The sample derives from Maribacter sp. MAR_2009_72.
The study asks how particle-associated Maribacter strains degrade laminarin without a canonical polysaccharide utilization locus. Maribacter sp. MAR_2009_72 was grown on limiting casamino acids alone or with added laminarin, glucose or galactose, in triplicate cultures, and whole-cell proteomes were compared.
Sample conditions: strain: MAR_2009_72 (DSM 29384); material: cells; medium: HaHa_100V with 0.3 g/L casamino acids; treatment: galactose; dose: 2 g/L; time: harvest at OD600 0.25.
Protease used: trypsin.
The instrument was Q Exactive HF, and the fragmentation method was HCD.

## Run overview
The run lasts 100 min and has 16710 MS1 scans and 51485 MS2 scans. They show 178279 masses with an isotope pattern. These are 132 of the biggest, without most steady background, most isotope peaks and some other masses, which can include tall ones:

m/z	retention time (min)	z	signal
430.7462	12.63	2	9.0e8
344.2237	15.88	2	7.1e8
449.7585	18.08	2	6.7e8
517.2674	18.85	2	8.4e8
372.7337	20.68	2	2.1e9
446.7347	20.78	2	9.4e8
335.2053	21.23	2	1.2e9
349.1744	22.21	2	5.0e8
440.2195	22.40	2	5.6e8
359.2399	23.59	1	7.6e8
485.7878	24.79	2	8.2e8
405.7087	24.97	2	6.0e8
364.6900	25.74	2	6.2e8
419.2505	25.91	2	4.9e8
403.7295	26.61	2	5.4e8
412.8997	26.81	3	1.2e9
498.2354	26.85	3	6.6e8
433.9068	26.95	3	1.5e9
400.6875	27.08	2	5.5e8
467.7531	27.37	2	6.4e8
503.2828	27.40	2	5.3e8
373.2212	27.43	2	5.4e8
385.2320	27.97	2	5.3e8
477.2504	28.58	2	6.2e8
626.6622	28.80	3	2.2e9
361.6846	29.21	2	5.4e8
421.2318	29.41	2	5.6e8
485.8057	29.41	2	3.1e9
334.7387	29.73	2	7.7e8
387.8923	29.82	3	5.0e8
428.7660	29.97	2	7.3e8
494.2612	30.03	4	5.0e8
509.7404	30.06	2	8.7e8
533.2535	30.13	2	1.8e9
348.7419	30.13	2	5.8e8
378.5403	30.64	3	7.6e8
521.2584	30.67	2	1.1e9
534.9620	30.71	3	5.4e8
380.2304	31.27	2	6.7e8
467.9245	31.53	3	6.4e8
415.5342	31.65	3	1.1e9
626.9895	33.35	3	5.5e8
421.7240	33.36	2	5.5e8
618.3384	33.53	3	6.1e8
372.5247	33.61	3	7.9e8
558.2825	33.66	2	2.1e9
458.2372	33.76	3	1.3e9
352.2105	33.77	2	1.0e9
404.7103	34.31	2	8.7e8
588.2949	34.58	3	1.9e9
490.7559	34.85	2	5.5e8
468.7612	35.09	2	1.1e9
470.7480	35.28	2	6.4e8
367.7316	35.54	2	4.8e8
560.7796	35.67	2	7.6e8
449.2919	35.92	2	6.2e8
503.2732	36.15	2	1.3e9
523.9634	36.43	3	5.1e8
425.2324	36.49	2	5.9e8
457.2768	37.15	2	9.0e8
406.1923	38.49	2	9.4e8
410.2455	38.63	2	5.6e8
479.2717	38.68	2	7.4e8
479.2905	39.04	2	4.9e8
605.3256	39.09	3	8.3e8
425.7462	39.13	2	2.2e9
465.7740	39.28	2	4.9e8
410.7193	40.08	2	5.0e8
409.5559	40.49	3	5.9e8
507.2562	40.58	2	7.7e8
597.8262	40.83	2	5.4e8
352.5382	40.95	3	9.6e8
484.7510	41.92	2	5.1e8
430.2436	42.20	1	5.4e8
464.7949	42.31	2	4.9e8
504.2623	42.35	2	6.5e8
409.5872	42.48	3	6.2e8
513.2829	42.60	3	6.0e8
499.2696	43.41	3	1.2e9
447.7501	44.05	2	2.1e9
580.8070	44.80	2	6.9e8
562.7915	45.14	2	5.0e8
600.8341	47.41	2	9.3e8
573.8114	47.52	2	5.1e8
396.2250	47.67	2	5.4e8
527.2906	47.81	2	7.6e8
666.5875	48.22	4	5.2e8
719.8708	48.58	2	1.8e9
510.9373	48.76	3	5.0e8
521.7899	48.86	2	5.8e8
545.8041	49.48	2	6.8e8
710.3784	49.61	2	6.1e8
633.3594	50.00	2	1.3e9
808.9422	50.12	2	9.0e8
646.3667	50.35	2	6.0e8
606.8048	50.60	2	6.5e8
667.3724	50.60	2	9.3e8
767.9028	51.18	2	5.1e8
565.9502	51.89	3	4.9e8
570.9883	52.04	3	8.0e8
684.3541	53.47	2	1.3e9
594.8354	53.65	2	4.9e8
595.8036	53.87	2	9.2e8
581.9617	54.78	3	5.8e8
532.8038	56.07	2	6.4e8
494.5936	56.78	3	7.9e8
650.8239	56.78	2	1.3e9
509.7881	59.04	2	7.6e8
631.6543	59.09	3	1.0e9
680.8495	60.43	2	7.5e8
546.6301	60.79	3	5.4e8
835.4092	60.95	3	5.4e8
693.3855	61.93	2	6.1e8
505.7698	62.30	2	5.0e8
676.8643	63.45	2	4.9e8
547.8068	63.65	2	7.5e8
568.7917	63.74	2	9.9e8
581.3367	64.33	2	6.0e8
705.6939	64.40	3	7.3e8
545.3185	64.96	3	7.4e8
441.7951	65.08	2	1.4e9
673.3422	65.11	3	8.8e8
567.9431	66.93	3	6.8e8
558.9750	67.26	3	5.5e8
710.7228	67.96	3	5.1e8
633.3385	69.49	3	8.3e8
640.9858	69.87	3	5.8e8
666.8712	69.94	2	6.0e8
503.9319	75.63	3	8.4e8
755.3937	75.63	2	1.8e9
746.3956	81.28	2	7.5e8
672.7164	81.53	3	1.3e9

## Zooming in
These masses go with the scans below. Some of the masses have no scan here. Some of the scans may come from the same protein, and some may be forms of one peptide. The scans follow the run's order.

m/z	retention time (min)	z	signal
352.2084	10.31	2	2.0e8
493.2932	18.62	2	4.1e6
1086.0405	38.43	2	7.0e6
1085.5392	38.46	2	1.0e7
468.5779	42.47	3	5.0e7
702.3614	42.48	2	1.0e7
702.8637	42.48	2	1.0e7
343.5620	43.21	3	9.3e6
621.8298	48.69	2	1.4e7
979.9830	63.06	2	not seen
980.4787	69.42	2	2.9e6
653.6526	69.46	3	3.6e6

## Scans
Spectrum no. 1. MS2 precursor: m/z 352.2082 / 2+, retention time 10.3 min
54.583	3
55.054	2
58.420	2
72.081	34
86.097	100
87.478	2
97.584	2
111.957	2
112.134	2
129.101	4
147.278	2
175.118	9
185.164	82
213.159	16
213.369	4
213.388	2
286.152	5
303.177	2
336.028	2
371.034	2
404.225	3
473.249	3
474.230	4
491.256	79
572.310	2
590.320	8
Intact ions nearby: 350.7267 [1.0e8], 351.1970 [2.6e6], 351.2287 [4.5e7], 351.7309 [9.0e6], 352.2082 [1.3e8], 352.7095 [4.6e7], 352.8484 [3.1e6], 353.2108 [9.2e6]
Top candidate: VLASSAR (about even, 45%)
Matched peaks: 175.118 (y1 +R), 491.256 (y5), 213.159 (b2 +VL), 473.249 (y5-H2O), 474.230 (y5-NH3), 185.164 (a2), 72.081 (imm. V), 86.097 (imm. L/I)

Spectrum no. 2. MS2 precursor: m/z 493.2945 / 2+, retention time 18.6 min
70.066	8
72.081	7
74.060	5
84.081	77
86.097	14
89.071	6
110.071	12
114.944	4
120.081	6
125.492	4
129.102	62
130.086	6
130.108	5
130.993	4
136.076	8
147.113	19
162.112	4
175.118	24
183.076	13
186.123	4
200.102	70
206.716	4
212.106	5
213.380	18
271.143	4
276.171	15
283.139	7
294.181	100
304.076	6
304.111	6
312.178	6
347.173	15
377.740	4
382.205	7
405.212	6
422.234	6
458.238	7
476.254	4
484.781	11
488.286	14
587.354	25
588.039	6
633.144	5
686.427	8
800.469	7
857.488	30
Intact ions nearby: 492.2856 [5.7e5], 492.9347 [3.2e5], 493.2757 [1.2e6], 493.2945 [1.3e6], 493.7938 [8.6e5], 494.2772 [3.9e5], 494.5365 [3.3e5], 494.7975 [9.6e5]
Top candidate: KGNVVEAIR (almost certain, 99%)
Matched peaks: 175.118 (y1 +R), 488.286 (y4 +EAI), 587.354 (y5 +V), 294.181 (y5²⁺), 686.427 (y6 +V), 800.469 (y7 +N), 857.488 (y8 +G), 186.123 (b2 +KG), 283.139 (b3-NH3), 382.205 (b4-NH3), 484.781 (precursor-NH3²⁺), 271.143 (int GNV), 72.081 (imm. V), 84.081 (imm. K-NH3), 86.097 (imm. L/I)

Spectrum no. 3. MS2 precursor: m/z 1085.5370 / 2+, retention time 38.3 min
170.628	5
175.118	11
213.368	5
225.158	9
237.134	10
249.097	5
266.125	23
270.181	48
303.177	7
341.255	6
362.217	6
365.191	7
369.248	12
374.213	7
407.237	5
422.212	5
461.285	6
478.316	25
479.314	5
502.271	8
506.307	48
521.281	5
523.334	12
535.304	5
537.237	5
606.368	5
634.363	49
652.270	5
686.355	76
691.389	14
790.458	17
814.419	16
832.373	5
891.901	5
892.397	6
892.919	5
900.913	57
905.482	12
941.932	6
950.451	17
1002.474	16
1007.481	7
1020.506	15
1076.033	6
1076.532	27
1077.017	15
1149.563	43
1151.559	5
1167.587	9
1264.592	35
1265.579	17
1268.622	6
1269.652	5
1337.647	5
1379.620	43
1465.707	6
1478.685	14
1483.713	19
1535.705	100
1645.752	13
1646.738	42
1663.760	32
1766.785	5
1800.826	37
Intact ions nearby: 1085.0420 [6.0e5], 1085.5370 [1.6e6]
Top candidate: GVIVHQGVDDFTSQPSGAAGAR with an M+1 precursor (almost certain, 99%)
Matched peaks: 175.118 (y1 +R), 303.177 (y3 +GA), 374.213 (y4 +A), 502.271 (y6 +GA), 686.355 (y8 +PS), 814.419 (y9 +Q), 1149.563 (y12 +FTS), 1264.592 (y13 +D), 1379.620 (y14 +D), 1478.685 (y15 +V), 1535.705 (y16 +G), 1663.760 (y17 +Q), 1800.826 (y18 +H), 900.913 (y18²⁺), 950.451 (y19²⁺ +V), 270.181 (b3 +GVI), 369.248 (b4 +V), 506.307 (b5 +H), 634.363 (b6 +Q), 691.389 (b7 +G), 790.458 (b8 +V), 905.482 (b9 +D), 1020.506 (b10 +D), 1167.587 (b11 +F), 1268.622 (b12 +T), 1483.713 (b14 +SQ), 1645.752 (y17-H2O), 1646.738 (y17-NH3), 891.901 (y18-H2O²⁺), 892.397 (y18-NH3²⁺), 941.932 (y19-NH3²⁺), 1337.647 (b13-H2O), 1465.707 (b14-H2O), 341.255 (a4), 478.316 (a5), 606.368 (a6), 1076.033 (precursor-H2O²⁺), 1076.532 (precursor-NH3²⁺), 237.134 (int VH), 266.125 (int HQ), 365.191 (int VHQ), 422.212 (int VHQG)

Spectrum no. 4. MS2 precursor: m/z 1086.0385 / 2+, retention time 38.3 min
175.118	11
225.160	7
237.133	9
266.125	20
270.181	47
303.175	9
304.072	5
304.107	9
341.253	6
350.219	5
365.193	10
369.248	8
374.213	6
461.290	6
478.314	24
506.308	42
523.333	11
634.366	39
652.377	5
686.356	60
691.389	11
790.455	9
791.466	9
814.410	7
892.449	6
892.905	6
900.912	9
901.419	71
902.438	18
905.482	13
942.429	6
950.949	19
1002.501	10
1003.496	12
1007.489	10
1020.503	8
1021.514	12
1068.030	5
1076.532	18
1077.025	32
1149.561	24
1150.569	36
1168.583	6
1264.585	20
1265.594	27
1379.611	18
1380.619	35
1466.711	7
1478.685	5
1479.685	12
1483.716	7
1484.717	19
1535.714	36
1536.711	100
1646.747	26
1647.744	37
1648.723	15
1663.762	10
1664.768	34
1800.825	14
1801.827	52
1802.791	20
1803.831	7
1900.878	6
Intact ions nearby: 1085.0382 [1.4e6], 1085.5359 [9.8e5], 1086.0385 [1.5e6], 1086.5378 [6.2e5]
Top candidate: GVIVHQGVDDFTSQPSGAAGAR with an M+2 precursor (almost certain, 99%)
Matched peaks: 175.118 (y1 +R), 303.175 (y3 +GA), 374.213 (y4 +A), 686.356 (y8), 814.410 (y9 +Q), 1002.501 (y11 +TS), 1149.561 (y12 +F), 1264.585 (y13 +D), 1379.611 (y14 +D), 1478.685 (y15 +V), 1535.714 (y16 +G), 1663.762 (y17 +Q), 1800.825 (y18 +H), 900.912 (y18²⁺), 270.181 (b3 +GVI), 369.248 (b4 +V), 506.308 (b5 +H), 634.366 (b6 +Q), 691.389 (b7 +G), 790.455 (b8 +V), 905.482 (b9 +D), 1020.503 (b10 +D), 1483.716 (b14), 1646.747 (y17-NH3), 341.253 (a4), 478.314 (a5), 1076.532 (precursor-NH3²⁺), 237.133 (int VH), 266.125 (int HQ), 350.219 (int IVH), 365.193 (int VHQ), 791.466 (b8+i), 901.419 (y18²⁺+i), 1003.496 (y11+i), 1021.514 (b10+i), 1077.025 (precursor-NH3²⁺+i), 1150.569 (y12+i), 1265.594 (y13+i), 1380.619 (y14+i), 1479.685 (y15+i), 1484.717 (b14+i), 1536.711 (y16+i), 1647.744 (y17-NH3+i), 1664.768 (y17+i), 1801.827 (y18+i)

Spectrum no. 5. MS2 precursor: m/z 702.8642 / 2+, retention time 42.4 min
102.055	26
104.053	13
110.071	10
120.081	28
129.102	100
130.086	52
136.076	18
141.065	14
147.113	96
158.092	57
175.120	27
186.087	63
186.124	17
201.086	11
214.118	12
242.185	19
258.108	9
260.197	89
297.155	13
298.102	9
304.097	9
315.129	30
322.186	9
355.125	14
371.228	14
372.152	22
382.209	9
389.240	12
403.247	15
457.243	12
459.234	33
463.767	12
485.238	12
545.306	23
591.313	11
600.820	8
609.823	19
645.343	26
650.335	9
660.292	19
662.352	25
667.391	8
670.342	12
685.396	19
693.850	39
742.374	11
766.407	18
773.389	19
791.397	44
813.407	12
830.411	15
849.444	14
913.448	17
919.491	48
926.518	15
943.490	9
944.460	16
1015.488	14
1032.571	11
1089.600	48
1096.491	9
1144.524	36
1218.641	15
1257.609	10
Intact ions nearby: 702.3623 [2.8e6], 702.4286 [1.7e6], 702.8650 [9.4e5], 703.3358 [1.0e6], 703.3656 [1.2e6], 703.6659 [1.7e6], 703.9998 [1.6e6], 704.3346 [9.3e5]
Top candidate: NAEGLKEAMAEIK with an M+1 precursor (almost certain, 99%)
Matched peaks: 147.113 (y1 +K), 260.197 (y2 +I), 389.240 (y3 +E), 591.313 (y5 +MA), 662.352 (y6 +A), 791.397 (y7 +E), 919.491 (y8 +K), 1032.571 (y9 +L), 1089.600 (y10 +G), 545.306 (y10²⁺), 1218.641 (y11 +E), 609.823 (y11²⁺), 645.343 (y12²⁺ +A), 186.087 (b2 +NA), 315.129 (b3 +E), 372.152 (b4 +G), 485.238 (b5 +L), 742.374 (b7 +KE), 813.407 (b8 +A), 944.460 (b9 +M), 1015.488 (b10 +A), 1144.524 (b11 +E), 1257.609 (b12 +I), 129.102 (y1-H2O), 130.086 (y1-NH3), 242.185 (y2-H2O), 371.228 (y3-H2O), 773.389 (y7-H2O), 600.820 (y11-H2O²⁺), 298.102 (b3-NH3), 355.125 (b4-NH3), 158.092 (a2), 457.243 (a5), 693.850 (precursor-NH3²⁺), 201.086 (int AE), 258.108 (int AEG), 102.055 (imm. E), 104.053 (imm. M)

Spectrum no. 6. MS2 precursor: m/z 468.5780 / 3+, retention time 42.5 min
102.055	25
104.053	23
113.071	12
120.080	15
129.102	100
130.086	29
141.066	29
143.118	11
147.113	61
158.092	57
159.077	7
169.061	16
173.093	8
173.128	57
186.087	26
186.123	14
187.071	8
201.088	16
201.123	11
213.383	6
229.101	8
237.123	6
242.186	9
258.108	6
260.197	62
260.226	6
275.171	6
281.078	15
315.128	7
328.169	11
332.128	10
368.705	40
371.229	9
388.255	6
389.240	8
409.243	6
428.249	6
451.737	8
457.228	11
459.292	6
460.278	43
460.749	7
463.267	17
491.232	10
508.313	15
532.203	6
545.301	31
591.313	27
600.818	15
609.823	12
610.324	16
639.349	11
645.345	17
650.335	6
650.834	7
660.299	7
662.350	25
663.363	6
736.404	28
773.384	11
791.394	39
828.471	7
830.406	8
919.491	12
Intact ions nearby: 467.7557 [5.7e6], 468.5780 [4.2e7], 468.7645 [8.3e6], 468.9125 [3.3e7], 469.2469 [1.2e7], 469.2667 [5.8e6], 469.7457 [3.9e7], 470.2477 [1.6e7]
Top candidate: NAEGLKEAMAEIK (almost certain, 99%)
Matched peaks: 147.113 (y1 +K), 260.197 (y2 +I), 389.240 (y3 +E), 460.278 (y4 +A), 591.313 (y5 +M), 662.350 (y6 +A), 791.394 (y7 +E), 919.491 (y8 +K), 545.301 (y10²⁺ +GL), 609.823 (y11²⁺ +E), 645.345 (y12²⁺ +A), 186.087 (b2 +NA), 315.128 (b3 +E), 129.102 (y1-H2O), 130.086 (y1-NH3), 242.186 (y2-H2O), 371.229 (y3-H2O), 773.384 (y7-H2O), 451.737 (y8-NH3²⁺), 600.818 (y11-H2O²⁺), 169.061 (b2-NH3), 158.092 (a2), 159.077 (int EG-CO), 173.093 (int AE-CO), 187.071 (int EG), 201.088 (int AE), 258.108 (int AEG), 332.128 (int EAM), 428.249 (int EGLK), 102.055 (imm. E), 104.053 (imm. M), 610.324 (y11²⁺+i)
Another precursor seems to contribute: SLPMVYVK/2 at m/z 468.76, with 201.123 (b2), 409.243 (y3), 508.313 (y4), 639.349 (y5), 736.404 (y6)

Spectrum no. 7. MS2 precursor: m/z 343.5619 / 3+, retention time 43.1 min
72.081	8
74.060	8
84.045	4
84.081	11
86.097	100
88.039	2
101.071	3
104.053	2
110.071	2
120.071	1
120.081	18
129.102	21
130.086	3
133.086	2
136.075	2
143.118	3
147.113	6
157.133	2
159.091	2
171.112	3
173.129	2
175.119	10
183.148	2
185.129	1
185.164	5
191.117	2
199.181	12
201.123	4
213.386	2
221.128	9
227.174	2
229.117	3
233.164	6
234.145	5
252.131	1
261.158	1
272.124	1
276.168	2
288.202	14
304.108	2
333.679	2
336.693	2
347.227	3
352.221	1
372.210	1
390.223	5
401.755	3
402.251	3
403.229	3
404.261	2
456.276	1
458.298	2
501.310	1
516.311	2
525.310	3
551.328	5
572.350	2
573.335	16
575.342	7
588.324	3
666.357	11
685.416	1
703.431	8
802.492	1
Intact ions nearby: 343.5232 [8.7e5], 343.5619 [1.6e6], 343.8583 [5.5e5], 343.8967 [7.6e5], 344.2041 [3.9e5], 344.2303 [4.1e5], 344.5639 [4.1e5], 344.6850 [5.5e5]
Top candidate: LIVKDILSK (almost certain, 99%)
Matched peaks: 147.113 (y1 +K), 74.060 (y1²⁺), 234.145 (y2 +S), 347.227 (y3 +L), 575.342 (y5 +DI), 703.431 (y6 +K), 352.221 (y6²⁺), 802.492 (y7 +V), 401.755 (y7²⁺), 458.298 (y8²⁺ +I), 227.174 (b2 +LI), 129.102 (y1-H2O), 130.086 (y1-NH3), 685.416 (y6-H2O), 199.181 (a2), 173.129 (int LS-CO), 201.123 (int LS), 229.117 (int DI), 72.081 (imm. V), 84.081 (imm. K-NH3), 86.097 (imm. L/I), 88.039 (imm. D)

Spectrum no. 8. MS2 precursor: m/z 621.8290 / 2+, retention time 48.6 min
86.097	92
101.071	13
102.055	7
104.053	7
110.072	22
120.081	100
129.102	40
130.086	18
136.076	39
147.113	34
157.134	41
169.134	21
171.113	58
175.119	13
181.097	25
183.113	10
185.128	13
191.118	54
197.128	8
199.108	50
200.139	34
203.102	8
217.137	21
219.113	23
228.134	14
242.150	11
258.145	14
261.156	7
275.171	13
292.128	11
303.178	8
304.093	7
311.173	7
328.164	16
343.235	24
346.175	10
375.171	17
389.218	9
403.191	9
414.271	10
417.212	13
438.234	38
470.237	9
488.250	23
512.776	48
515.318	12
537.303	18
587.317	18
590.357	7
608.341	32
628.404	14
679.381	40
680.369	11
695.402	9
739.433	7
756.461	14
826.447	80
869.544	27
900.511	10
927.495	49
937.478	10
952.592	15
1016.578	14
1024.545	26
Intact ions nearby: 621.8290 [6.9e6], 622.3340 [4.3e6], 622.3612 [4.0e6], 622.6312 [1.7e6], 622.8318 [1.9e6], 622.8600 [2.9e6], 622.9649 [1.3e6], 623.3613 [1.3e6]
Top candidate: FAPTFAAVYQK (almost certain, 99%)
Matched peaks: 147.113 (y1 +K), 275.171 (y2 +Q), 438.234 (y3 +Y), 537.303 (y4 +V), 608.341 (y5 +A), 679.381 (y6 +A), 826.447 (y7 +F), 927.495 (y8 +T), 1024.545 (y9 +P), 512.776 (y9²⁺), 219.113 (b2 +FA), 417.212 (b4 +PT), 129.102 (y1-H2O), 130.086 (y1-NH3), 258.145 (y2-NH3), 191.118 (a2), 389.218 (a4), 171.113 (int AV), 181.097 (int PT-H2O), 199.108 (int PT), 242.150 (int AAV), 292.128 (int YQ), 328.164 (int PTF-H2O), 346.175 (int PTF), 488.250 (int PTFAA), 587.317 (int PTFAAV), 101.071 (imm. Q), 120.081 (imm. F), 136.076 (imm. Y)

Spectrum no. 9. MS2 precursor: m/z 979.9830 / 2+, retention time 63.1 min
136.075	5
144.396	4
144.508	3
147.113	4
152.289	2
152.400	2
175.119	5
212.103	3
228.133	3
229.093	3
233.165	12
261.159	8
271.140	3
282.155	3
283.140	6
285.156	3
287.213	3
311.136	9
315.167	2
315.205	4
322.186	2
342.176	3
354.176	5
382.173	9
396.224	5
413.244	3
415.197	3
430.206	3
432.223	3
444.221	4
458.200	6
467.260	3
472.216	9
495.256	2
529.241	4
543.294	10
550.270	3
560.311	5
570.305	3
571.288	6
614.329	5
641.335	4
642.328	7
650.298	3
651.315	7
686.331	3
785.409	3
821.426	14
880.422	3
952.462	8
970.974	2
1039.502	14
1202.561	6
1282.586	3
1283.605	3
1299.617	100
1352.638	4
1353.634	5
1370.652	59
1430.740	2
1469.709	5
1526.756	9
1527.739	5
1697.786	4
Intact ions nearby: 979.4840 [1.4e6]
Top candidate: FLGNGVAPYSMGLTNNFR with an M+1 precursor (almost certain, 99%)
Matched peaks: 175.119 (y1 +R), 322.186 (y2 +F), 550.270 (y4 +NN), 651.315 (y5 +T), 821.426 (y7 +GL), 952.462 (y8 +M), 1039.502 (y9 +S), 1202.561 (y10 +Y), 1299.617 (y11 +P), 1370.652 (y12 +A), 1469.709 (y13 +V), 1526.756 (y14 +G), 1697.786 (y16 +GN), 261.159 (b2 +FL), 432.223 (b4 +GN), 1282.586 (y11-NH3), 1352.638 (y12-H2O), 1353.634 (y12-NH3), 415.197 (b4-NH3), 472.216 (b5-NH3), 570.305 (b6-H2O), 571.288 (b6-NH3), 641.335 (b7-H2O), 642.328 (b7-NH3), 233.165 (a2), 970.974 (precursor-NH3²⁺), 228.133 (int GVA), 229.093 (int NN), 271.140 (int NGV), 285.156 (int LGN), 342.176 (int LGNG), 136.075 (imm. Y)

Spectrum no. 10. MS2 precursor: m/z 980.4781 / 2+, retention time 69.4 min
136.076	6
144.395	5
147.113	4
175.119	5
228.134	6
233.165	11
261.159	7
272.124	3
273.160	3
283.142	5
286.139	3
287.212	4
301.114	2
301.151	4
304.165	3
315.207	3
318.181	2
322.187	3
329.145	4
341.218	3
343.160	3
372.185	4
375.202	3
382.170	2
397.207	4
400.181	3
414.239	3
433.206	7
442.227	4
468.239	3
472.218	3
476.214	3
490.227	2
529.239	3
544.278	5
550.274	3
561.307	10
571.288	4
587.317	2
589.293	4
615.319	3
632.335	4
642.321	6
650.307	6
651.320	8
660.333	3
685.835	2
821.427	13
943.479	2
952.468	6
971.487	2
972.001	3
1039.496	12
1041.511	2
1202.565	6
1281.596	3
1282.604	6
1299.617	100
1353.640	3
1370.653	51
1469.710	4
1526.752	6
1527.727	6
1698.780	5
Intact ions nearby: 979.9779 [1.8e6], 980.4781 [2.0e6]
Top candidate: FLGN[Deamidated]GVAPYSMGLTNNFR with an M+1 precursor (highly likely, 90%)
Matched peaks: 175.119 (y1 +R), 322.187 (y2 +F), 550.274 (y4 +NN), 651.320 (y5 +T), 821.427 (y7 +GL), 952.468 (y8 +M), 1039.496 (y9 +S), 1202.565 (y10 +Y), 1299.617 (y11 +P), 650.307 (y11²⁺), 1370.653 (y12 +A), 685.835 (y12²⁺), 1469.710 (y13 +V), 1526.752 (y14 +G), 1698.780 (y16 +GN[Deamidated]), 261.159 (b2 +FL), 318.181 (b3 +G), 433.206 (b4 +N[Deamidated]), 490.227 (b5 +G), 589.293 (b6 +V), 660.333 (b7 +A), 1281.596 (y11-H2O), 1282.604 (y11-NH3), 1353.640 (y12-NH3), 472.218 (b5-H2O), 571.288 (b6-H2O), 642.321 (b7-H2O), 233.165 (a2), 632.335 (a7), 228.134 (int GVA), 272.124 (int N[Deamidated]GV), 286.139 (int LGN[Deamidated]), 329.145 (int GN[Deamidated]GV), 343.160 (int LGN[Deamidated]G), 136.076 (imm. Y)

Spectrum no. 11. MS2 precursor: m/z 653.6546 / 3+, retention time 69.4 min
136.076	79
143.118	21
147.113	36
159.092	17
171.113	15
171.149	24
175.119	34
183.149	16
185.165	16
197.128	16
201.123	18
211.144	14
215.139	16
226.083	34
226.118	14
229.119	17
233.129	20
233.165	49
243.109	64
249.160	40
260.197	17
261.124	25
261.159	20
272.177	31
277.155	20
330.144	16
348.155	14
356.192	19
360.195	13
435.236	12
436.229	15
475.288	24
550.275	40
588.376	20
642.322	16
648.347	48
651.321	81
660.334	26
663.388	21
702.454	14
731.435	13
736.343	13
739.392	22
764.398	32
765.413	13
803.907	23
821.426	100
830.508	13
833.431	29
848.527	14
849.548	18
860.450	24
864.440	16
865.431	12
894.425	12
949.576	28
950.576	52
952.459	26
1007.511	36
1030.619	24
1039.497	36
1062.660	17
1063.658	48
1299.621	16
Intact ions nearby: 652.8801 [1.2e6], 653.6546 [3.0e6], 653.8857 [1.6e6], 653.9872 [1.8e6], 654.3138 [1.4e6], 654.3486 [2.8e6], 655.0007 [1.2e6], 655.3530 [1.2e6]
Top candidate: FLGN[Deamidated]GVAPYSMGLTNNFR (highly likely, 90%)
Matched peaks: 175.119 (y1 +R), 436.229 (y3 +NF), 550.275 (y4 +N), 651.321 (y5 +T), 764.398 (y6 +L), 821.426 (y7 +G), 952.459 (y8 +M), 1039.497 (y9 +S), 1299.621 (y11 +PY), 261.159 (b2 +FL), 660.334 (b7), 642.322 (b7-H2O), 233.165 (a2), 330.144 (int PYS-H2O), 348.155 (int PYS), 136.076 (imm. Y)

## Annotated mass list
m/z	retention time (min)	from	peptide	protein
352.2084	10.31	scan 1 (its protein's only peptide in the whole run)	VLASSAR (only a guess)	ALB of Bos taurus, a contaminant, if the peptide is right (rests on one peptide)
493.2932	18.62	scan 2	KGNVVEAIR	-
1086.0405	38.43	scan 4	GVIVHQGVDDFTSQPSGAAGAR with an M+2 precursor	-
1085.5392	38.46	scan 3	GVIVHQGVDDFTSQPSGAAGAR with an M+1 precursor	-
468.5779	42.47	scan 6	NAEGLKEAMAEIK	-
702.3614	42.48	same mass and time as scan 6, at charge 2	NAEGLKEAMAEIK	-
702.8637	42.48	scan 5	NAEGLKEAMAEIK with an M+1 precursor	-
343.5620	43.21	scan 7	LIVKDILSK	-
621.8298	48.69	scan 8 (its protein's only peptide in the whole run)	FAPTFAAVYQK	CarboxypepD_reg-like domain-containing protein (A0A1H4J5F6) (rests on one peptide)
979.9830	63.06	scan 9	FLGNGVAPYSMGLTNNFR with an M+1 precursor	-
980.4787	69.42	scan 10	FLGN[Deamidated]GVAPYSMGLTNNFR with an M+1 precursor	-
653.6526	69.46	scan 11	FLGN[Deamidated]GVAPYSMGLTNNFR	-